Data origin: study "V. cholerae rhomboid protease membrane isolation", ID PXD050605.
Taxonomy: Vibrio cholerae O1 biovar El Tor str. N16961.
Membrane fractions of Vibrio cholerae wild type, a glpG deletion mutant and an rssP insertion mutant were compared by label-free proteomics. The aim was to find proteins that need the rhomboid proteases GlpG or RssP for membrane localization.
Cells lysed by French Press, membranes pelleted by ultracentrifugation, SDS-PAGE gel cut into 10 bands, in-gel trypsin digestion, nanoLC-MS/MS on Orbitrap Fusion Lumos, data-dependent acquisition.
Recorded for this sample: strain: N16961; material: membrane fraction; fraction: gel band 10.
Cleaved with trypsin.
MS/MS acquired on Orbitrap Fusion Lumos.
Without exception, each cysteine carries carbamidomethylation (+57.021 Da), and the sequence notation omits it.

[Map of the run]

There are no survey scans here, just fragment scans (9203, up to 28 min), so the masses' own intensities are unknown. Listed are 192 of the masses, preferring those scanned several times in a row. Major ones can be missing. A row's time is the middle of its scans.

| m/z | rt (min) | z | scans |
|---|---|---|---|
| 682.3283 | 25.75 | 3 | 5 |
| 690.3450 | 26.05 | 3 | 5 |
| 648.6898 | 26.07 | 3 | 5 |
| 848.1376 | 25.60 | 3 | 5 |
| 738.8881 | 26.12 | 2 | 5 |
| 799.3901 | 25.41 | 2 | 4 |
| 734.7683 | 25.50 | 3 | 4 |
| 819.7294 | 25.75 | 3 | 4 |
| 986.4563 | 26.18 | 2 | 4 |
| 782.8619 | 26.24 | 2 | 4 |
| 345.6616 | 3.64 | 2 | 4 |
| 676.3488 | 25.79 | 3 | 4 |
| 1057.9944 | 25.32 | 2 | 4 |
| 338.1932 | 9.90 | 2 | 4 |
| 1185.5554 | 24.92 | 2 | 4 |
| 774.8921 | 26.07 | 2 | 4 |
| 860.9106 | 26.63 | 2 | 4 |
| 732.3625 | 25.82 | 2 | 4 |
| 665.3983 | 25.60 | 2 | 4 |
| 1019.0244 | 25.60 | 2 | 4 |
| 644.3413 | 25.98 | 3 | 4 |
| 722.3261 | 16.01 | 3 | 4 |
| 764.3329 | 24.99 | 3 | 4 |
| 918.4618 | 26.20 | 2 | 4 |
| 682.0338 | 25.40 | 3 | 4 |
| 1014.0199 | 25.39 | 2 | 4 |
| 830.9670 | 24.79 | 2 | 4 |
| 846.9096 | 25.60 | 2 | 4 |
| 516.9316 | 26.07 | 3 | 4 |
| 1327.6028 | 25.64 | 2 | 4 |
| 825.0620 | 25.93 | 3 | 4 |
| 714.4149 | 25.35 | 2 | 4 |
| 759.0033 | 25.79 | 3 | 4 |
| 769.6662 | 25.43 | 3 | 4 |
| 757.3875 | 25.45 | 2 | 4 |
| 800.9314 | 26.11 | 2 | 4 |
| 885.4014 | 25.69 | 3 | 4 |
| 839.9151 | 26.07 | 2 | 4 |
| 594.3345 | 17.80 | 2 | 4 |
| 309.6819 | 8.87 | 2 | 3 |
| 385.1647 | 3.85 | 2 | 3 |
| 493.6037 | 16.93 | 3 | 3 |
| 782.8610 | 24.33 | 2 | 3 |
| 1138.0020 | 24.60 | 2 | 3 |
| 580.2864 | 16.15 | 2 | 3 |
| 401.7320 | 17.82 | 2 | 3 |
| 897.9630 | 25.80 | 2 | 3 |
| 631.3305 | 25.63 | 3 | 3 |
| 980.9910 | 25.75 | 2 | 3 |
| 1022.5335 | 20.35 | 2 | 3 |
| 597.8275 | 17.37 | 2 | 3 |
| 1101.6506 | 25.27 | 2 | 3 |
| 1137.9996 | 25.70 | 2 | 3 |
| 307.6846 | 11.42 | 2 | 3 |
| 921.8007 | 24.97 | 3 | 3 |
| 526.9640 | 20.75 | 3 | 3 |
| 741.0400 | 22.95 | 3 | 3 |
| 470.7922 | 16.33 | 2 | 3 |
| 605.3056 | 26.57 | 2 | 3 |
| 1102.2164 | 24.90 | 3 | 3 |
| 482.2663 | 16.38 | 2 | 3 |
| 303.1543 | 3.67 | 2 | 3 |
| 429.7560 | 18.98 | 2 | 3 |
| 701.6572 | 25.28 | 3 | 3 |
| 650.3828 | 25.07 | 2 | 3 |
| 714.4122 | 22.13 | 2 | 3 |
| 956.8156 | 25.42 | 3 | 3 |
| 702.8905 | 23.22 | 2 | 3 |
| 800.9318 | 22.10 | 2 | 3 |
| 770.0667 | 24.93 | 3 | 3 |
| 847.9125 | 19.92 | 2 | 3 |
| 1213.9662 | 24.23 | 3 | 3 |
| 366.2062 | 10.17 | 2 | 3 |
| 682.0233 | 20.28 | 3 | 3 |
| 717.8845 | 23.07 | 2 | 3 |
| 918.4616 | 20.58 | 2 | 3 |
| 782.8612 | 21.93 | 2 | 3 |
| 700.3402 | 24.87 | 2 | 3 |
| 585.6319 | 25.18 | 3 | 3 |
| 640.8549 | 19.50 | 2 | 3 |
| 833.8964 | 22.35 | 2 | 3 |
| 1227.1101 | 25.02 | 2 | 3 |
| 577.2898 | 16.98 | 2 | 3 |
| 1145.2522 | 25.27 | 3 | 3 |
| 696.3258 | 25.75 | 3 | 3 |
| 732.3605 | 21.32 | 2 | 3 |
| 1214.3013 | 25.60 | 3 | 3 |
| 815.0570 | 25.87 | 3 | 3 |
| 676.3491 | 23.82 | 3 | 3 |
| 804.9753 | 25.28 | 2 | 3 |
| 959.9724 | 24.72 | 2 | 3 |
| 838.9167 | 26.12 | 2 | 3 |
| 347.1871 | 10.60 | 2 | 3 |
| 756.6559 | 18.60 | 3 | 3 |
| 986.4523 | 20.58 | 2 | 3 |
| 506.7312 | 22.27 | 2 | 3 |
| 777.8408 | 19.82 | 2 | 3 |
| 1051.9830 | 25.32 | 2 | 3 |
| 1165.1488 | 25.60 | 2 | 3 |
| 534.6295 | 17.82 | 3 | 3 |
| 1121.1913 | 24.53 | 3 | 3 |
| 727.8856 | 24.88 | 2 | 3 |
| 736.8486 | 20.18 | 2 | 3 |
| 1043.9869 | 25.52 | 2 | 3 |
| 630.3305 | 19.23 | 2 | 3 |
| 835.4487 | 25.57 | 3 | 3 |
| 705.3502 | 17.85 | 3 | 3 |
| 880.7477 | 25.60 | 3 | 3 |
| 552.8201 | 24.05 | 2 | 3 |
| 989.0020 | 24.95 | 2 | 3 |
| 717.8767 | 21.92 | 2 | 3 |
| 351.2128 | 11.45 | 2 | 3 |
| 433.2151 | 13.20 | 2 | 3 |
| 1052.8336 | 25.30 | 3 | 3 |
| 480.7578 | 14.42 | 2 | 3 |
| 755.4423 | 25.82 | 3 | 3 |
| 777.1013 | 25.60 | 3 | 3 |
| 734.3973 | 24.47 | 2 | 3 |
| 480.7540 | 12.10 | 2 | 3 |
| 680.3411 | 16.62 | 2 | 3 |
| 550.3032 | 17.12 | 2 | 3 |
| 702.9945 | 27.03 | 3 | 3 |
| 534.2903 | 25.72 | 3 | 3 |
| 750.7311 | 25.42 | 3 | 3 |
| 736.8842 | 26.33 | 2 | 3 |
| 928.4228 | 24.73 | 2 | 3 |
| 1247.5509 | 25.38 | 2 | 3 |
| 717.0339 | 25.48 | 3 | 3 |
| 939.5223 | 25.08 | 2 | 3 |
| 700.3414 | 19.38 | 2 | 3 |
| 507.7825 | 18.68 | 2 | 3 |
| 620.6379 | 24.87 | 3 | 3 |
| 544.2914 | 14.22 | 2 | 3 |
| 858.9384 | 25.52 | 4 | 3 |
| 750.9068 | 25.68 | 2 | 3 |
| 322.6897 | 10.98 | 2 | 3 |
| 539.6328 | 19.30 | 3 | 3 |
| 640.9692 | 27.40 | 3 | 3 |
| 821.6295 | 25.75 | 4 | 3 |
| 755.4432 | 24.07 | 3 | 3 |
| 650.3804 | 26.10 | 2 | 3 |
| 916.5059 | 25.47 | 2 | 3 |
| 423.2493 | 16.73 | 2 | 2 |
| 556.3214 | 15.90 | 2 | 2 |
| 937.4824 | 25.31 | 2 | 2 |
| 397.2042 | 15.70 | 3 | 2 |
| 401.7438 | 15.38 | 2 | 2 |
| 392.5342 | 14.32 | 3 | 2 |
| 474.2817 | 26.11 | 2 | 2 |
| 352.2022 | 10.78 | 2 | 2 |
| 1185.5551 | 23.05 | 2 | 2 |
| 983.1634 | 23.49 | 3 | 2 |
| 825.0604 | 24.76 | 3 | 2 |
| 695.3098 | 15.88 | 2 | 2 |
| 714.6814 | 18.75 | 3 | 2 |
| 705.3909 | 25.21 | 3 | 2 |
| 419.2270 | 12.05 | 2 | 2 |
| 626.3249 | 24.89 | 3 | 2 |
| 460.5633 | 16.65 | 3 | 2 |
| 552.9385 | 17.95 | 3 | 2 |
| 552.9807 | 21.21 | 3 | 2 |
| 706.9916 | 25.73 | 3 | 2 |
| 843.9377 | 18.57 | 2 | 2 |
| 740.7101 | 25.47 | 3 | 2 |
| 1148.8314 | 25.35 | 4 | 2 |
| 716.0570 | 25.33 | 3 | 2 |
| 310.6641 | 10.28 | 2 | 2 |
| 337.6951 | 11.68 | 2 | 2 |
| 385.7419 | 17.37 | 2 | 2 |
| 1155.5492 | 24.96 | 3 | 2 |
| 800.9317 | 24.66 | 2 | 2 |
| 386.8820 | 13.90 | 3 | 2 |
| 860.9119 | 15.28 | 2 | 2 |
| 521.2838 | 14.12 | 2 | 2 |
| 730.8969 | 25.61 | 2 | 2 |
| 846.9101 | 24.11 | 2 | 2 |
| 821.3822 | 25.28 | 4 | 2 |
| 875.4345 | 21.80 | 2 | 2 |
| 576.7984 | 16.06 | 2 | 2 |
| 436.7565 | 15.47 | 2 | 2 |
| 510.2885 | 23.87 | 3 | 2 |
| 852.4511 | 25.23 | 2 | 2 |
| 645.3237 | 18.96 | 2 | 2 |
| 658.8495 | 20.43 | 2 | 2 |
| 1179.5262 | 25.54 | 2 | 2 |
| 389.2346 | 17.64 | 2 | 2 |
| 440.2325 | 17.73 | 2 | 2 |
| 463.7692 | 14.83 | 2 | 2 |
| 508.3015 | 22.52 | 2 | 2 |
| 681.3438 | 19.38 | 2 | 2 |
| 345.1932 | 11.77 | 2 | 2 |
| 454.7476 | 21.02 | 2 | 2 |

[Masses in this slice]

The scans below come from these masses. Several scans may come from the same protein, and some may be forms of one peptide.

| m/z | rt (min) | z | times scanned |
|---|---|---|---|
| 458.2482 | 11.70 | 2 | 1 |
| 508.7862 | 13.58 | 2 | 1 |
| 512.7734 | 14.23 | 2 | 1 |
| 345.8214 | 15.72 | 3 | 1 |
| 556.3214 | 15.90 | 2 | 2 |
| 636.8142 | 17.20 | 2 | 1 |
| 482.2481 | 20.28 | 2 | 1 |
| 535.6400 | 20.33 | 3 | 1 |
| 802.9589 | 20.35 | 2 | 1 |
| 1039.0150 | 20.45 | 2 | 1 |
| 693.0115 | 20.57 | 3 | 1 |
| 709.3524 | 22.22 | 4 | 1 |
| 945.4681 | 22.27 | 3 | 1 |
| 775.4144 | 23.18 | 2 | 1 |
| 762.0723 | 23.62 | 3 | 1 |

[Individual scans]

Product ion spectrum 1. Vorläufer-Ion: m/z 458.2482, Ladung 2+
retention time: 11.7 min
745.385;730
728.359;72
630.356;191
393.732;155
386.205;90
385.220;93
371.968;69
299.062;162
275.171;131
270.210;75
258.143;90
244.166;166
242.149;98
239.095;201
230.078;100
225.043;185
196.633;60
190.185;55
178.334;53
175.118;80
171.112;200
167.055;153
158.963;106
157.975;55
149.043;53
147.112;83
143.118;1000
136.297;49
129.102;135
Peptide matches:
- AVDNLQQK - very likely, 95%
Assigned peaks: 147.112 -> y1, 275.171 -> y2, 630.356 -> y5, 745.385 -> y6, 171.112 -> b2, 129.102 -> y1-H2O, 385.220 -> y3-H2O, 386.205 -> y3-NH3, 728.359 -> y6-NH3, 143.118 -> a2, 258.143 -> a3, 230.078 -> internal-DN, 242.149 -> internal-LQ

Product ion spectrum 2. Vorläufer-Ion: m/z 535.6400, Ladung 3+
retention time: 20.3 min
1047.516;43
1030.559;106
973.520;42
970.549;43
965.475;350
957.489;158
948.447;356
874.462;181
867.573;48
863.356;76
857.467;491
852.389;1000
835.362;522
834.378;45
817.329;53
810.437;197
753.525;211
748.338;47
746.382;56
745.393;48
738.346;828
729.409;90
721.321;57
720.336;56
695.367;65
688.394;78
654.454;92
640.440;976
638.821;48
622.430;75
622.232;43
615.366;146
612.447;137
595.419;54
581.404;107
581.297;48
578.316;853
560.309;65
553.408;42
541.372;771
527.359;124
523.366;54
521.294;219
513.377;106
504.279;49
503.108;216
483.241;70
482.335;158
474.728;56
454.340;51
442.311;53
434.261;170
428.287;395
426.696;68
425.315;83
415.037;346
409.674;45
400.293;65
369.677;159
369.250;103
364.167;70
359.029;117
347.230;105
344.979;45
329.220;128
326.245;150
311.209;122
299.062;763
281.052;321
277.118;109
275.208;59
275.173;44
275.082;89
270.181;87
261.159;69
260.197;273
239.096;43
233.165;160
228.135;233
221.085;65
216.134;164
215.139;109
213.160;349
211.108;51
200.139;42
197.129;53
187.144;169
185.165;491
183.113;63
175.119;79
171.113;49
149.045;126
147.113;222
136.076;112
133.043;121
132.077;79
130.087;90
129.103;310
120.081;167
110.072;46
Peptide matches:
- SKLVLVLNCGSSSLK - near certain, 99%
Assigned peaks: 147.113 -> y1, 260.197 -> y2, 347.230 -> y3, 434.261 -> y4, 521.294 -> y5, 578.316 -> y6, 738.346 -> y7, 369.677 -> y7^2+, 852.389 -> y8, 426.696 -> y8^2+, 965.475 -> y9, 483.241 -> y9^2+, 216.134 -> b2, 329.220 -> b3, 428.287 -> b4, 541.372 -> b5, 640.440 -> b6, 753.525 -> b7, 867.573 -> b8, 129.103 -> y1-H2O, 130.087 -> y1-NH3, 560.309 -> y6-H2O, 720.336 -> y7-H2O, 721.321 -> y7-NH3, 834.378 -> y8-H2O, 835.362 -> y8-NH3, 948.447 -> y9-NH3, 474.728 -> y9-NH3^2+, 1047.516 -> y10-NH3, 311.209 -> b3-H2O, 523.366 -> b5-H2O, 622.430 -> b6-H2O, 400.293 -> a4, 513.377 -> a5, 612.447 -> a6, 185.165 -> internal-LV-CO, 200.139 -> internal-LN-CO, 213.160 -> internal-LV, 228.135 -> internal-LN, 275.082 -> internal-NC, 326.245 -> internal-LVL, 425.315 -> internal-LVLV, 454.340 -> internal-KLVL, 133.043 -> immonium C(cam)

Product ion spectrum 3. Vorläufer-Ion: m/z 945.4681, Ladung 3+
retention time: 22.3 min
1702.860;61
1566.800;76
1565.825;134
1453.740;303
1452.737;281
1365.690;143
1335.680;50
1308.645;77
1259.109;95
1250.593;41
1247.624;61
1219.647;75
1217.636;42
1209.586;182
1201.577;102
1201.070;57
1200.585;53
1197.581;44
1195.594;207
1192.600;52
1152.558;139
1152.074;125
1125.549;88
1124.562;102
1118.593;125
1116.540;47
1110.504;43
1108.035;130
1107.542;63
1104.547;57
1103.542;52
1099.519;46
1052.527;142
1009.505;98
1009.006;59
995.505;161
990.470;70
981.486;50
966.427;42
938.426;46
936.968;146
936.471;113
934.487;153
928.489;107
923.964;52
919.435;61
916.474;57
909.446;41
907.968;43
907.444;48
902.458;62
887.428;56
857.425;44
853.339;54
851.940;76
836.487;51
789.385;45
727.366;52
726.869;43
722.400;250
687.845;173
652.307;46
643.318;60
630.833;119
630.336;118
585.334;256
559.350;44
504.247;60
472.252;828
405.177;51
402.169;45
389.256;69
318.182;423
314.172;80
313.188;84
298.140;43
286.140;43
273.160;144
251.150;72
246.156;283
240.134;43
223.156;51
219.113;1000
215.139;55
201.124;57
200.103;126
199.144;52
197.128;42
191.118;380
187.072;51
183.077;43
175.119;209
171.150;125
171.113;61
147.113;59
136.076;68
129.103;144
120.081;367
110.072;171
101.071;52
Peptide matches:
- FAVVDAQSGEQHLSGLAECLHLPEAR - near certain, 99%
Assigned peaks: 175.119 -> y1, 246.156 -> y2, 472.252 -> y4, 585.334 -> y5, 722.400 -> y6, 995.505 -> y8, 1124.562 -> y9, 1195.594 -> y10, 1365.690 -> y12, 1452.737 -> y13, 726.869 -> y13^2+, 1565.825 -> y14, 1702.860 -> y15, 851.940 -> y15^2+, 1009.006 -> y18^2+, 1052.527 -> y19^2+, 1116.540 -> y20^2+, 1152.074 -> y21^2+, 1209.586 -> y22^2+, 1259.109 -> y23^2+, 1308.645 -> y24^2+, 219.113 -> b2, 318.182 -> b3, 1125.549 -> b21^2+, 1107.542 -> y9-NH3, 907.444 -> y16-NH3^2+, 1108.035 -> y20-NH3^2+, 1200.585 -> y22-H2O^2+, 1201.070 -> y22-NH3^2+, 1250.593 -> y23-NH3^2+, 857.425 -> b9-H2O, 191.118 -> a2, 171.113 -> internal-AV, 171.150 -> internal-VV-CO, 187.072 -> internal-DA, 199.144 -> internal-VV, 200.103 -> internal-AQ, 201.124 -> internal-LS, 223.156 -> internal-HL-CO, 251.150 -> internal-HL, 286.140 -> internal-VDA, 298.140 -> internal-PEA, 314.172 -> internal-VVD, 101.071 -> immonium Q, 110.072 -> immonium H, 120.081 -> immonium F, 727.366 -> y13^2+ isotope, 1009.505 -> y18^2+ isotope, 1201.577 -> y22-NH3^2+ isotope, 1453.740 -> y13 isotope

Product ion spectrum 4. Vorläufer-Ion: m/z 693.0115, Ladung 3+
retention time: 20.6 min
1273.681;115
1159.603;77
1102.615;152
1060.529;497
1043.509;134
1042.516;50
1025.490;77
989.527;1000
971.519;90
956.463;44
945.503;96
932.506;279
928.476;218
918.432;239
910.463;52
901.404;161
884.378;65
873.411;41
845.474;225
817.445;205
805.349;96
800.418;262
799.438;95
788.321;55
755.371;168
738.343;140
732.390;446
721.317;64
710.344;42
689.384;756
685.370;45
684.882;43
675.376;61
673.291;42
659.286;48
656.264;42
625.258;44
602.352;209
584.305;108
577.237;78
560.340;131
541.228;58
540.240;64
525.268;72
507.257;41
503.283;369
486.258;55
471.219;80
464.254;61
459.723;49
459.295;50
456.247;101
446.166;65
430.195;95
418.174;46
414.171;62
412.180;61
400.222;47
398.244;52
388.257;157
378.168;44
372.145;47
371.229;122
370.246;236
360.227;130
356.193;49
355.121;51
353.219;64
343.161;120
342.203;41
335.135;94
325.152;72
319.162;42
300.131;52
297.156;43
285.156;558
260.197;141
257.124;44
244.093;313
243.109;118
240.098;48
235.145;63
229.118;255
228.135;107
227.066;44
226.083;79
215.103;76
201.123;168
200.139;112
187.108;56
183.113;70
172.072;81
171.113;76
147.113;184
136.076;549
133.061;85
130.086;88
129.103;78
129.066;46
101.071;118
Peptide matches:
- IDINQGNYVDQQSVDQLK - near certain, 99%
Assigned peaks: 147.113 -> y1, 260.197 -> y2, 388.257 -> y3, 503.283 -> y4, 602.352 -> y5, 689.384 -> y6, 817.445 -> y7, 945.503 -> y8, 1060.529 -> y9, 1159.603 -> y10, 229.118 -> b2, 342.203 -> b3, 456.247 -> b4, 584.305 -> b5, 755.371 -> b7, 918.432 -> b8, 129.103 -> y1-H2O, 130.086 -> y1-NH3, 370.246 -> y3-H2O, 371.229 -> y3-NH3, 486.258 -> y4-NH3, 799.438 -> y7-H2O, 800.418 -> y7-NH3, 400.222 -> y7-H2O^2+, 928.476 -> y8-NH3, 464.254 -> y8-H2O^2+, 1042.516 -> y9-H2O, 1043.509 -> y9-NH3, 710.344 -> y12-NH3^2+, 738.343 -> b7-NH3, 901.404 -> b8-NH3, 201.123 -> a2, 172.072 -> internal-GN, 187.108 -> internal-SV, 200.139 -> internal-IN-CO, 215.103 -> internal-VD, 228.135 -> internal-IN, 243.109 -> internal-NQ, 244.093 -> internal-DQ, 257.124 -> internal-QQ, 300.131 -> internal-NQG, 335.135 -> internal-GNY, 343.161 -> internal-DIN, 356.193 -> internal-INQ, 378.168 -> internal-YVD, 430.195 -> internal-QSVD, 471.219 -> internal-DINQ, 101.071 -> immonium Q, 136.076 -> immonium Y
Further peaks fit a co-eluting peptide: IGNLGSLGDTVNVK (2+, m/z 693.88): 171.113 -> b2, 285.156 -> b3, 360.227 -> y3, 459.295 -> y4, 560.340 -> y5, 732.390 -> y7, 845.474 -> y8, 932.506 -> y9, 989.527 -> y10, 1102.615 -> y11, 1273.681 -> y13

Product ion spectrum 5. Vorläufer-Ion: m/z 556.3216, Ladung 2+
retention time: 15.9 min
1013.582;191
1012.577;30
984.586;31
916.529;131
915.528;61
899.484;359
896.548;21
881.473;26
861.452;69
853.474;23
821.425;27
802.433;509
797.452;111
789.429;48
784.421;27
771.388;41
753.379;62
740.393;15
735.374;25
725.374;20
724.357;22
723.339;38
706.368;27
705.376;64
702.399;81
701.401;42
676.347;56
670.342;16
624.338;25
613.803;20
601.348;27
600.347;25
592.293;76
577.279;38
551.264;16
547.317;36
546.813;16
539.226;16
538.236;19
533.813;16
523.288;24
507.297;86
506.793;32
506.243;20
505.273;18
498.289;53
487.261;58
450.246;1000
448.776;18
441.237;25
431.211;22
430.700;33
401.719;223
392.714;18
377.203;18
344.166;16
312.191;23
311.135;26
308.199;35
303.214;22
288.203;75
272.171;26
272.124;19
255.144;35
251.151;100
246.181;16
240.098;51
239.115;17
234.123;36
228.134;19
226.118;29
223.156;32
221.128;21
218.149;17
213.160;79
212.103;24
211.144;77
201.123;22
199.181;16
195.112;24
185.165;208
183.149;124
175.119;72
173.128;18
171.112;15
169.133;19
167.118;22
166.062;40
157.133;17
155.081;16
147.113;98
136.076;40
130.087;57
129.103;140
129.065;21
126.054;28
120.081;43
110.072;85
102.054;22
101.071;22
Peptide matches:
- VLPPLSQTEK - near certain, 99%
Assigned peaks: 147.113 -> y1, 377.203 -> y3, 592.293 -> y5, 705.376 -> y6, 802.433 -> y7, 401.719 -> y7^2+, 899.484 -> y8, 450.246 -> y8^2+, 1012.577 -> y9, 506.793 -> y9^2+, 213.160 -> b2, 129.103 -> y1-H2O, 130.087 -> y1-NH3, 784.421 -> y7-H2O, 392.714 -> y7-H2O^2+, 881.473 -> y8-H2O, 441.237 -> y8-H2O^2+, 185.165 -> a2, 547.317 -> parent-H2O^2+, 167.118 -> internal-PP-CO, 173.128 -> internal-LS-CO, 183.149 -> internal-LP-CO, 195.112 -> internal-PP, 201.123 -> internal-LS, 211.144 -> internal-LP, 308.199 -> internal-LPP, 523.288 -> internal-PPLSQ, 624.338 -> internal-PPLSQT, 101.071 -> immonium Q, 102.054 -> immonium E

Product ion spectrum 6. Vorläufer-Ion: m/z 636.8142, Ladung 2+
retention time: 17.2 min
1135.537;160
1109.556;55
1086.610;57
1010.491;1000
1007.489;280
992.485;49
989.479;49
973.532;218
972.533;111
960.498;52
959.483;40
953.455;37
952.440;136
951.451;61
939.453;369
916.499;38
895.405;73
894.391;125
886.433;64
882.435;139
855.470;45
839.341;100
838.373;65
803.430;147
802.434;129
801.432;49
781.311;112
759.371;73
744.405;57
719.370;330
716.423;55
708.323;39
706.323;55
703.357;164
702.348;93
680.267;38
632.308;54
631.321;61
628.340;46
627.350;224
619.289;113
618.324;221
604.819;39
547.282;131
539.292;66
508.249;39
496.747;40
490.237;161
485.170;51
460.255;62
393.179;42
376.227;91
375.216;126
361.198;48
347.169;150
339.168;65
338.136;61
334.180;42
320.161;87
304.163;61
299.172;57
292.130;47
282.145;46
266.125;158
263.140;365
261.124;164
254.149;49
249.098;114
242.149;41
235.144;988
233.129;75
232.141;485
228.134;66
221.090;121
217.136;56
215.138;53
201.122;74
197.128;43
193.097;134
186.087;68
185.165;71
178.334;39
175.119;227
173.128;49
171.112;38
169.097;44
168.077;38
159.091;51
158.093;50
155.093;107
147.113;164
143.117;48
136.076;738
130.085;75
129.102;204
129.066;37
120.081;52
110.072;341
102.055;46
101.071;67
Peptide matches:
- YVAGYTASLDGR - near certain, 99%
Assigned peaks: 175.119 -> y1, 232.141 -> y2, 347.169 -> y3, 460.255 -> y4, 547.282 -> y5, 618.324 -> y6, 719.370 -> y7, 882.435 -> y8, 939.453 -> y9, 1010.491 -> y10, 1109.556 -> y11, 263.140 -> b2, 334.180 -> b3, 158.093 -> y1-NH3, 702.348 -> y7-NH3, 992.485 -> y10-H2O, 496.747 -> y10-H2O^2+, 235.144 -> a2, 101.071 -> internal-AG-CO, 129.066 -> internal-AG, 143.117 -> internal-VA-CO, 171.112 -> internal-VA, 173.128 -> internal-SL-CO, 201.122 -> internal-SL, 228.134 -> internal-VAG, 292.130 -> internal-AGY, 393.179 -> internal-AGYT, 136.076 -> immonium Y

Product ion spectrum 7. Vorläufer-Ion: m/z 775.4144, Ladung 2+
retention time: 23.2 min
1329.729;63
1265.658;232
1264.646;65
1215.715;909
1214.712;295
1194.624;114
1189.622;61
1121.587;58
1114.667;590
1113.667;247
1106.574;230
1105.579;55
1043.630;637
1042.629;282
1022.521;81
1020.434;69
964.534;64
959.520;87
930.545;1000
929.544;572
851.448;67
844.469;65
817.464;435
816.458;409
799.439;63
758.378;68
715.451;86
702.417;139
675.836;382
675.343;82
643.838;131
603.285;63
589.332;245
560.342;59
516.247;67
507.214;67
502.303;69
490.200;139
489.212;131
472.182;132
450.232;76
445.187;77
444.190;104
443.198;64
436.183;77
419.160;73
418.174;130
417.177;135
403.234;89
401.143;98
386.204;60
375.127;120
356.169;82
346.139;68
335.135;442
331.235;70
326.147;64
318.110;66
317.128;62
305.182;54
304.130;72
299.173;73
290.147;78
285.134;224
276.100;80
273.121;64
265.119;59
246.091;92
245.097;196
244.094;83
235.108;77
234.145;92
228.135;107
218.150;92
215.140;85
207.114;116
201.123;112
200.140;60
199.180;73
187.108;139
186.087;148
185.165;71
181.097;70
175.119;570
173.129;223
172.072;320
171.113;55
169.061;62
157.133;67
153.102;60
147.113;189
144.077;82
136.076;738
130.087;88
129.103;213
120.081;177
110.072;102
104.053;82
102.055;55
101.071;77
Peptide matches:
- NGYTAILNISVLDR at M+1 - likely, 80%
Assigned peaks: 175.119 -> y1, 290.147 -> y2, 403.234 -> y3, 502.303 -> y4, 589.332 -> y5, 702.417 -> y6, 816.458 -> y7, 929.544 -> y8, 1042.629 -> y9, 1113.667 -> y10, 1214.712 -> y11, 172.072 -> b2, 335.135 -> b3, 436.183 -> b4, 273.121 -> y2-NH3, 386.204 -> y3-NH3, 799.439 -> y7-NH3, 317.128 -> b3-H2O, 318.110 -> b3-NH3, 418.174 -> b4-H2O, 419.160 -> b4-NH3, 489.212 -> b5-H2O, 603.285 -> b6-NH3, 144.077 -> a2, 136.076 -> immonium Y, 817.464 -> y7 isotope, 930.545 -> y8 isotope, 1043.630 -> y9 isotope, 1114.667 -> y10 isotope, 1215.715 -> y11 isotope

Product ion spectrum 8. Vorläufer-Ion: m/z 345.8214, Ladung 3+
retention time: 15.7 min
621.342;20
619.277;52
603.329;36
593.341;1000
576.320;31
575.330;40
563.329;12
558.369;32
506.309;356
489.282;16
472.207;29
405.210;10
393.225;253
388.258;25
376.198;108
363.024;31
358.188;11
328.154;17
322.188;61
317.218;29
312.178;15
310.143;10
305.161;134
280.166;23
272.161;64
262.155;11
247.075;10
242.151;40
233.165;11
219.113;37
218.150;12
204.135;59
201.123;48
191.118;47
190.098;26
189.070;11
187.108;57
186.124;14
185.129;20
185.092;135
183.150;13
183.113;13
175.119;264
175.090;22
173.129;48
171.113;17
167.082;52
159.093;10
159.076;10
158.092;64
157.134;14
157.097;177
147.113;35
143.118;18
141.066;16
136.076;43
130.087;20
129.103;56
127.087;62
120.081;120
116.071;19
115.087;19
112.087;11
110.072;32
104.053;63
Peptide matches:
- AMDVFCHR - near certain, 98%
Assigned peaks: 175.119 -> y1, 312.178 -> y2, 472.207 -> y3, 619.277 -> y4, 310.143 -> y4^2+, 158.092 -> y1-NH3, 175.090 -> a2, 104.053 -> immonium M, 110.072 -> immonium H, 112.087 -> immonium R-NH3, 120.081 -> immonium F

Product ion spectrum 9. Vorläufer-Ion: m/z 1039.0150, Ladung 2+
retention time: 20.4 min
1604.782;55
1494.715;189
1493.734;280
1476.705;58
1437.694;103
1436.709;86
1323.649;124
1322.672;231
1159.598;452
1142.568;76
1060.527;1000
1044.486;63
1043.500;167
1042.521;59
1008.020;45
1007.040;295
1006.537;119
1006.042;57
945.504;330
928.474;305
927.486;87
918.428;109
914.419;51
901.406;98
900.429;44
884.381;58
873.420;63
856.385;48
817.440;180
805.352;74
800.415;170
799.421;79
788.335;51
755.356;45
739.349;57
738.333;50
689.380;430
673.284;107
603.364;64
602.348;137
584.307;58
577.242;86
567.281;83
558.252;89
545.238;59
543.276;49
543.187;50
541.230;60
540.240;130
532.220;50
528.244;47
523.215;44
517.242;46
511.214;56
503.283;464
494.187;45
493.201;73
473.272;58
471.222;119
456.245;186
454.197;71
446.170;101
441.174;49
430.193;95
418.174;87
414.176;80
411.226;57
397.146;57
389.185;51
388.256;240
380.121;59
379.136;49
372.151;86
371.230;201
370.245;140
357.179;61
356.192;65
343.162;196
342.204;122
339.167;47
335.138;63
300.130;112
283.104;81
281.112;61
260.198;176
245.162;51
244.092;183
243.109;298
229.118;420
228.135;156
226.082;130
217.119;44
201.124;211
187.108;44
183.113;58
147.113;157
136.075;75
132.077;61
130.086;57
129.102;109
Same neutral mass as scan 4, at another charge and at about the same time. Recurring here: scan 4's y3, y4, y5, y6, y7, y8, y9 and y10.
Peptide matches:
- IDINQGNYVDQQSVDQLK - near certain, 99%
Assigned peaks: 147.113 -> y1, 260.198 -> y2, 388.256 -> y3, 503.283 -> y4, 602.348 -> y5, 689.380 -> y6, 817.440 -> y7, 945.504 -> y8, 1060.527 -> y9, 1159.598 -> y10, 1322.672 -> y11, 1436.709 -> y12, 1493.734 -> y13, 229.118 -> b2, 342.204 -> b3, 456.245 -> b4, 584.307 -> b5, 755.356 -> b7, 918.428 -> b8, 129.102 -> y1-H2O, 130.086 -> y1-NH3, 370.245 -> y3-H2O, 371.230 -> y3-NH3, 799.421 -> y7-H2O, 800.415 -> y7-NH3, 927.486 -> y8-H2O, 928.474 -> y8-NH3, 1042.521 -> y9-H2O, 1043.500 -> y9-NH3, 1142.568 -> y10-NH3, 1476.705 -> y13-NH3, 1604.782 -> y14-NH3, 567.281 -> b5-NH3, 738.333 -> b7-NH3, 900.429 -> b8-H2O, 901.406 -> b8-NH3, 201.124 -> a2, 187.108 -> internal-SV, 228.135 -> internal-IN, 243.109 -> internal-NQ, 244.092 -> internal-DQ, 300.130 -> internal-NQG, 335.138 -> internal-GNY, 343.162 -> internal-DIN, 356.192 -> internal-INQ, 357.179 -> internal-DQL, 372.151 -> internal-DQQ, 414.176 -> internal-NQGN, 430.193 -> internal-QSVD, 471.222 -> internal-DINQ, 136.075 -> immonium Y

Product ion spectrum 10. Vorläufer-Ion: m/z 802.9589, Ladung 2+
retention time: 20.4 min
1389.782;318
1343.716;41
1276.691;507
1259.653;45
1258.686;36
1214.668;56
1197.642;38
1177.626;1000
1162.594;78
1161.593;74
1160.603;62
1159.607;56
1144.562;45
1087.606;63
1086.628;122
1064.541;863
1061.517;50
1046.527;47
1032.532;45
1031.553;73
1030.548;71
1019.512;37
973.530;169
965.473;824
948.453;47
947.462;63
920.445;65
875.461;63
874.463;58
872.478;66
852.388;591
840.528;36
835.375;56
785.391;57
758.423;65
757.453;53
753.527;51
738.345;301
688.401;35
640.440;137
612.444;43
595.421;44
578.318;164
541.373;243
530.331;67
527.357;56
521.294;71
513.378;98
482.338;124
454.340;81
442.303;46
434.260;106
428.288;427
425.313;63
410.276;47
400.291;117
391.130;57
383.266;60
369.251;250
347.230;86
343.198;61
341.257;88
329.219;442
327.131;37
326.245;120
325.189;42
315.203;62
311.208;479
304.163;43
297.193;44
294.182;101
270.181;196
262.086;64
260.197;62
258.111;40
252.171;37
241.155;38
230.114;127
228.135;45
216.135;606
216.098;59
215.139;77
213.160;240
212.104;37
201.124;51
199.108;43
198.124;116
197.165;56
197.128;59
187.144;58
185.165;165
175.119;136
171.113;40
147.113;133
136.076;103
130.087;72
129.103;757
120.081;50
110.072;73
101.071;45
The same neutral mass as scan 2, at another charge and at about the same time. Recurring here: scan 2's y2, y3, y4, y5, y6, y7, y8 and y9.
Peptide matches:
- SKLVLVLNCGSSSLK - near certain, 99%
Assigned peaks: 147.113 -> y1, 260.197 -> y2, 347.230 -> y3, 434.260 -> y4, 521.294 -> y5, 578.318 -> y6, 738.345 -> y7, 852.388 -> y8, 965.473 -> y9, 1064.541 -> y10, 1177.626 -> y11, 1276.691 -> y12, 1389.782 -> y13, 216.135 -> b2, 329.219 -> b3, 428.288 -> b4, 541.373 -> b5, 640.440 -> b6, 753.527 -> b7, 1258.686 -> b12, 129.103 -> y1-H2O, 130.087 -> y1-NH3, 947.462 -> y9-H2O, 948.453 -> y9-NH3, 1046.527 -> y10-H2O, 1159.607 -> y11-H2O, 1160.603 -> y11-NH3, 198.124 -> b2-H2O, 199.108 -> b2-NH3, 311.208 -> b3-H2O, 410.276 -> b4-H2O, 400.291 -> a4, 513.378 -> a5, 612.444 -> a6, 185.165 -> internal-LV-CO, 201.124 -> internal-SL, 213.160 -> internal-LV, 228.135 -> internal-LN, 326.245 -> internal-LVL, 341.257 -> internal-KLV, 425.313 -> internal-LVLV, 454.340 -> internal-KLVL
Further peaks fit a co-eluting peptide: M[Oxidation]NEQLTDQVLIER (2+, m/z 802.90): 175.119 -> y1, 262.086 -> b2, 304.163 -> y2, 391.130 -> b3, 530.331 -> y4, 757.453 -> y6, 973.530 -> y8, 1343.716 -> y11

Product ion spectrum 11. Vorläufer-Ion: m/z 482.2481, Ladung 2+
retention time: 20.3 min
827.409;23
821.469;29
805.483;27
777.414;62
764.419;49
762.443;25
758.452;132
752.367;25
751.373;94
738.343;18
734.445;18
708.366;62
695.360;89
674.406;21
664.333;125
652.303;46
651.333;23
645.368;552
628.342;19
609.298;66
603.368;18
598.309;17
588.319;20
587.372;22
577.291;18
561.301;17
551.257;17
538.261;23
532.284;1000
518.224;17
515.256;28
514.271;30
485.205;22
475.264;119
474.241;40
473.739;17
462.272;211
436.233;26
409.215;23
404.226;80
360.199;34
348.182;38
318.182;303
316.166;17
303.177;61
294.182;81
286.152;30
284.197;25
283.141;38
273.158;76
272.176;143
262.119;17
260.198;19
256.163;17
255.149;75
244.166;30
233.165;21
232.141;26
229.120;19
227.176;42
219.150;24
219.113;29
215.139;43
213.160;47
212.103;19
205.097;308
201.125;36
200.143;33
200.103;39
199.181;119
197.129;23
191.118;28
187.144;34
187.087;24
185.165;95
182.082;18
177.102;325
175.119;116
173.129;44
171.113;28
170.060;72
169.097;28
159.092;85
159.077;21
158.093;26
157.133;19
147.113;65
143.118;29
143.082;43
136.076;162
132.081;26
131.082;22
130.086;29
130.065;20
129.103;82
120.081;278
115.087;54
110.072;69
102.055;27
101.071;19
Peptide matches:
- WISDPAFK - near certain, 99%
Assigned peaks: 147.113 -> y1, 294.182 -> y2, 462.272 -> y4, 664.333 -> y6, 777.414 -> y7, 129.103 -> y1-H2O, 130.086 -> y1-NH3, 652.303 -> b6-H2O, 272.176 -> a2, 473.739 -> parent-NH3^2+, 120.081 -> immonium F, 159.092 -> immonium W
Further peaks fit a co-eluting peptide: GFLLGATAGR (2+, m/z 481.77): 175.119 -> y1, 205.097 -> b2, 232.141 -> y2, 303.177 -> y3, 318.182 -> b3, 404.226 -> y4, 475.264 -> y5, 532.284 -> y6, 645.368 -> y7, 758.452 -> y8

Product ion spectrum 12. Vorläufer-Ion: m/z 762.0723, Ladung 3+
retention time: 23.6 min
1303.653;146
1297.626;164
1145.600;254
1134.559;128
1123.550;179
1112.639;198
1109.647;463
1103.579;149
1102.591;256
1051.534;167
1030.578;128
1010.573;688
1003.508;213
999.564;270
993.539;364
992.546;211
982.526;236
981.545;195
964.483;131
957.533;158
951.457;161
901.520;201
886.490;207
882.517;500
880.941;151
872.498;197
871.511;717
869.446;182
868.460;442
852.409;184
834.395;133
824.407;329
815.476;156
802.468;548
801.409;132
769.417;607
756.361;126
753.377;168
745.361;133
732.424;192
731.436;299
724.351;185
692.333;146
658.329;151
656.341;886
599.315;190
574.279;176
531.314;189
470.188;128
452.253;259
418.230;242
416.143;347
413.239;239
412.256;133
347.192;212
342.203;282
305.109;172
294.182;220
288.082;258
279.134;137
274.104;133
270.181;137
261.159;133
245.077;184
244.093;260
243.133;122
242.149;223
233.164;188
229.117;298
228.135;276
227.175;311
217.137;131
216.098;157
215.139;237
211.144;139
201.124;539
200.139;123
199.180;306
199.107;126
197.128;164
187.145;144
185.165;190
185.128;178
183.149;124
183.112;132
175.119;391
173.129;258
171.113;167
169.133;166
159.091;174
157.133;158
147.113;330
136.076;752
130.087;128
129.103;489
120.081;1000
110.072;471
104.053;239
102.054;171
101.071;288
Peptide matches:
- LAQAEQAGVLSADEVASILAAEK - near certain, 99%
Assigned peaks: 147.113 -> y1, 347.192 -> y3, 418.230 -> y4, 531.314 -> y5, 731.436 -> y7, 802.468 -> y8, 901.520 -> y9, 1030.578 -> y10, 1145.600 -> y11, 1303.653 -> y13, 886.490 -> y18^2+, 185.128 -> b2, 868.460 -> b9, 981.545 -> b10, 129.103 -> y1-H2O, 130.087 -> y1-NH3, 1051.534 -> b11-NH3, 157.133 -> a2, 101.071 -> immonium Q, 102.054 -> immonium E
Further peaks fit a co-eluting peptide: DGDQVQLIGFGTFK (2+, m/z 762.89): 288.082 -> b3, 294.182 -> y2, 416.143 -> b4, 452.253 -> y4, 599.315 -> y5, 656.341 -> y6, 1010.573 -> y9

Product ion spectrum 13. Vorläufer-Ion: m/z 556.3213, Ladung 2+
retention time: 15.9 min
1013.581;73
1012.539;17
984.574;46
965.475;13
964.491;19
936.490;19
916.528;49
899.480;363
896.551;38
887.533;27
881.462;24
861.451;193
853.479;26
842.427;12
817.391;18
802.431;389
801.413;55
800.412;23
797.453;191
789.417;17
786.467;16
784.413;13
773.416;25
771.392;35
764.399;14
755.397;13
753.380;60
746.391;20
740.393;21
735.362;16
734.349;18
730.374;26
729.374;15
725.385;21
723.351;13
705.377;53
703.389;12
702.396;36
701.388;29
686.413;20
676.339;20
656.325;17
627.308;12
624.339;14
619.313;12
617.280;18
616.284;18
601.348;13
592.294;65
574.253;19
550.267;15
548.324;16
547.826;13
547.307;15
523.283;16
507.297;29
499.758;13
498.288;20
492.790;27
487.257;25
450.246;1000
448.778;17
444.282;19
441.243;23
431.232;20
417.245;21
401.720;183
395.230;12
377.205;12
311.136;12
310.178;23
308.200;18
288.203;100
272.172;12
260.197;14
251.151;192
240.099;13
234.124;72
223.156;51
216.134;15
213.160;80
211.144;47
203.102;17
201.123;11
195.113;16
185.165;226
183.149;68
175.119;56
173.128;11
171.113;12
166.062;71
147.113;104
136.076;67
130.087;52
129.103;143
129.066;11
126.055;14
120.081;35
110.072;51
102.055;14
Same precursor as scan 5 and at about the same time. Recurring here: that scan's y1, y3, y5, y6, y7, y7^2+, y8 and y8^2+.
Peptide matches:
- VLPPLSQTEK - near certain, 99%
Assigned peaks: 147.113 -> y1, 377.205 -> y3, 592.294 -> y5, 705.377 -> y6, 802.431 -> y7, 401.720 -> y7^2+, 899.480 -> y8, 450.246 -> y8^2+, 213.160 -> b2, 129.103 -> y1-H2O, 130.087 -> y1-NH3, 784.413 -> y7-H2O, 441.243 -> y8-H2O^2+, 185.165 -> a2, 173.128 -> internal-LS-CO, 183.149 -> internal-LP-CO, 195.113 -> internal-PP, 201.123 -> internal-LS, 211.144 -> internal-LP, 308.200 -> internal-LPP, 395.230 -> internal-PPLS, 624.339 -> internal-PPLSQT, 656.325 -> internal-PLSQTE, 102.055 -> immonium E

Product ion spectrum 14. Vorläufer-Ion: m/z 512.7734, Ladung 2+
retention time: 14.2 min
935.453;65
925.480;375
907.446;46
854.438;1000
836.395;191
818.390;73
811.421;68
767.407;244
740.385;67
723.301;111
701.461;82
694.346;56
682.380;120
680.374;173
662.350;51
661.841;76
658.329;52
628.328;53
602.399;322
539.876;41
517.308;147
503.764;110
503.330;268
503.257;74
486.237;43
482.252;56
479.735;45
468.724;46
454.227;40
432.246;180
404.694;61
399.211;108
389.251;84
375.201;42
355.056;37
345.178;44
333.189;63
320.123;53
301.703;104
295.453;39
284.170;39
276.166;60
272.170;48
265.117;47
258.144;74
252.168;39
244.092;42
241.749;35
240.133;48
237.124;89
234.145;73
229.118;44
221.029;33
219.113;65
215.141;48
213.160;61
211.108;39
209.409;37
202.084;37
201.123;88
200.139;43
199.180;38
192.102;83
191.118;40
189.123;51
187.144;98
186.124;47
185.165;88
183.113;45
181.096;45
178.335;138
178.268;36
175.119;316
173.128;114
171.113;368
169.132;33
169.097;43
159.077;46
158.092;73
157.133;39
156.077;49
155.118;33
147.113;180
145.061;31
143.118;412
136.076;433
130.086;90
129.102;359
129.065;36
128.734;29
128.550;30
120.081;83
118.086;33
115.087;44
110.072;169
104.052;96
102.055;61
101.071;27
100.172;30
Peptide matches:
- VASSYQLTR - near certain, 99%
Assigned peaks: 175.119 -> y1, 276.166 -> y2, 389.251 -> y3, 517.308 -> y4, 680.374 -> y5, 767.407 -> y6, 854.438 -> y7, 925.480 -> y8, 171.113 -> b2, 258.144 -> b3, 345.178 -> b4, 158.092 -> y1-NH3, 375.201 -> y6-H2O^2+, 240.133 -> b3-H2O, 143.118 -> a2, 159.077 -> internal-AS, 187.144 -> internal-LT-CO, 215.141 -> internal-LT, 101.071 -> immonium Q, 136.076 -> immonium Y

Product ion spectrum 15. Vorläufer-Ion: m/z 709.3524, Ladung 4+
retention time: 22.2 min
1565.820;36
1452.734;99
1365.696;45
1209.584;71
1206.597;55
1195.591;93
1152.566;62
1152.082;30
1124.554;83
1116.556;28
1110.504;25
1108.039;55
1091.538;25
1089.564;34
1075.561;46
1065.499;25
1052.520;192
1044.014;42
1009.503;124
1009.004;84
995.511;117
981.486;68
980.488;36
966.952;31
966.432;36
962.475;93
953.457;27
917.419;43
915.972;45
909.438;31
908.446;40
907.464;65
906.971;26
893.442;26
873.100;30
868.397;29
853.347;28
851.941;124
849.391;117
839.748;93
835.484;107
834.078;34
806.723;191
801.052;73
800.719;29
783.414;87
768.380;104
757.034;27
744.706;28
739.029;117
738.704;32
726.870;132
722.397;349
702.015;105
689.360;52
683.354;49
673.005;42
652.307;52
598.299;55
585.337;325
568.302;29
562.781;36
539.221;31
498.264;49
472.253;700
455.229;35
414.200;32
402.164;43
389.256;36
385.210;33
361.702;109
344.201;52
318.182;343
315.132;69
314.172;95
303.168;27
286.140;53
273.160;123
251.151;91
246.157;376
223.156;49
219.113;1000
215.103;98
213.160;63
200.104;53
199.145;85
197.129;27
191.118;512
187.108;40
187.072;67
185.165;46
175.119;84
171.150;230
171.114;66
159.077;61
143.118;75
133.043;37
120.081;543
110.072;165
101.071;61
Same neutral mass as scan 3, in a different charge state and at about the same time. The peaks in common include scan 3's y13, y13^2+, y14, y15^2+, y18^2+, y19^2+, y20^2+ and y22^2+.
Peptide matches:
- FAVVDAQSGEQHLSGLAECLHLPEAR - near certain, 99%
Assigned peaks: 175.119 -> y1, 246.157 -> y2, 472.253 -> y4, 585.337 -> y5, 722.397 -> y6, 361.702 -> y6^2+, 835.484 -> y7, 995.511 -> y8, 498.264 -> y8^2+, 1124.554 -> y9, 562.781 -> y9^2+, 1195.591 -> y10, 598.299 -> y10^2+, 1365.696 -> y12, 683.354 -> y12^2+, 1452.734 -> y13, 726.870 -> y13^2+, 1565.820 -> y14, 783.414 -> y14^2+, 851.941 -> y15^2+, 568.302 -> y15^3+, 915.972 -> y16^2+, 980.488 -> y17^2+, 1009.004 -> y18^2+, 673.005 -> y18^3+, 1052.520 -> y19^2+, 702.015 -> y19^3+, 1116.556 -> y20^2+, 744.706 -> y20^3+, 768.380 -> y21^3+, 1209.584 -> y22^2+, 806.723 -> y22^3+, 839.748 -> y23^3+, 219.113 -> b2, 318.182 -> b3, 455.229 -> y4-NH3, 906.971 -> y16-H2O^2+, 907.464 -> y16-NH3^2+, 1044.014 -> y19-NH3^2+, 1108.039 -> y20-NH3^2+, 191.118 -> a2, 143.118 -> internal-AV-CO, 159.077 -> internal-DA-CO, 171.114 -> internal-AV, 171.150 -> internal-VV-CO, 187.072 -> internal-DA, 187.108 -> internal-VD-CO, 199.145 -> internal-VV, 200.104 -> internal-AQ, 215.103 -> internal-VD, 223.156 -> internal-HL-CO, 251.151 -> internal-HL, 286.140 -> internal-VDA, 314.172 -> internal-VVD, 315.132 -> internal-DAQ, 385.210 -> internal-AVVD, 402.164 -> internal-DAQS, 414.200 -> internal-VDAQ, 101.071 -> immonium Q, 110.072 -> immonium H, 120.081 -> immonium F, 133.043 -> immonium C(cam), 1009.503 -> y18^2+ isotope
Further peaks fit a co-eluting peptide: LVMLLCGTENIR (2+, m/z 709.88): 213.160 -> b2, 344.201 -> b3, 689.360 -> y6, 849.391 -> y7, 962.475 -> y8, 1075.561 -> y9, 1206.597 -> y10

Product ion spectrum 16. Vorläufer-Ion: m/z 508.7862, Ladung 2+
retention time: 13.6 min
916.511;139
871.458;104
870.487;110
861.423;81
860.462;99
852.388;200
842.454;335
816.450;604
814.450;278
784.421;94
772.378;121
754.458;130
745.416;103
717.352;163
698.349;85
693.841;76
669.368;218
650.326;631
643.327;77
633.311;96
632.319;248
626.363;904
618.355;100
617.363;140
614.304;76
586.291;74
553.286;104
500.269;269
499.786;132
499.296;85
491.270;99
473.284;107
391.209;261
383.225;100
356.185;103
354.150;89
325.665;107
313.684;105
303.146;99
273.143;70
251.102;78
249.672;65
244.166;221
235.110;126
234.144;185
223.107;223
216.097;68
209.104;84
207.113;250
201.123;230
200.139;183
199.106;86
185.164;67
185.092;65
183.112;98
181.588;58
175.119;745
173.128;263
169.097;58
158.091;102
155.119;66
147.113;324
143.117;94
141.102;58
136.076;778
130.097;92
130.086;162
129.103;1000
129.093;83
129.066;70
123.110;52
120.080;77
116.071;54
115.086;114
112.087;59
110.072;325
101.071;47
Peptide matches: unknown

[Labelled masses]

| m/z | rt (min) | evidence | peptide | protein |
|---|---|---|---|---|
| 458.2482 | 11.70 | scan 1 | AVDNLQQK | Lipoprotein (Q9KME0) |
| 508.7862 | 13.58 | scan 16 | unknown | - |
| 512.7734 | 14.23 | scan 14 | VASSYQLTR | DUF4426 domain-containing protein (Q9KUQ8) |
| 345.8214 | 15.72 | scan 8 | AMDVFCHR | ackA1 |
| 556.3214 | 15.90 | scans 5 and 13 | VLPPLSQTEK | Acyl-coenzyme A dehydrogenase (Q9KRA2) |
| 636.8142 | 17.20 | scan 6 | YVAGYTASLDGR | ackA1 |
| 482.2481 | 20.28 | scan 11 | WISDPAFK | Acyl-coenzyme A dehydrogenase (Q9KRA2) |
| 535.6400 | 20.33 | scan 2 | SKLVLVLNCGSSSLK | ackA1 |
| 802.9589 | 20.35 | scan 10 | SKLVLVLNCGSSSLK | ackA1 |
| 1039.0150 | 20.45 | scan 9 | IDINQGNYVDQQSVDQLK | bamE |
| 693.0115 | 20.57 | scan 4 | IDINQGNYVDQQSVDQLK | bamE |
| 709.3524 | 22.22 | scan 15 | FAVVDAQSGEQHLSGLAECLHLPEAR | ackA1 |
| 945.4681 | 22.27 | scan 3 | FAVVDAQSGEQHLSGLAECLHLPEAR | ackA1 |
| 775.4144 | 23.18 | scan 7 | NGYTAILNISVLDR at M+1 (uncertain) | DUF4426 domain-containing protein (Q9KUQ8), if the peptide is right |
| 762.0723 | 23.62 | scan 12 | LAQAEQAGVLSADEVASILAAEK | Acyl-coenzyme A dehydrogenase (Q9KRA2) |

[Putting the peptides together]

- Scans 2, 3, 6, 8, 10 and 15: 4 peptides of Acetate kinase 1 (ackA1, Q9KT07). These scans cover residues 2-42, 298-305 and 309-320 of its 398 residues.
- Scans 5, 11, 12 and 13: 3 peptides of Acyl-coenzyme A dehydrogenase (VC_1740, Q9KRA2). These scans cover residues 8-15, 20-29 and 706-728 of its 760 residues.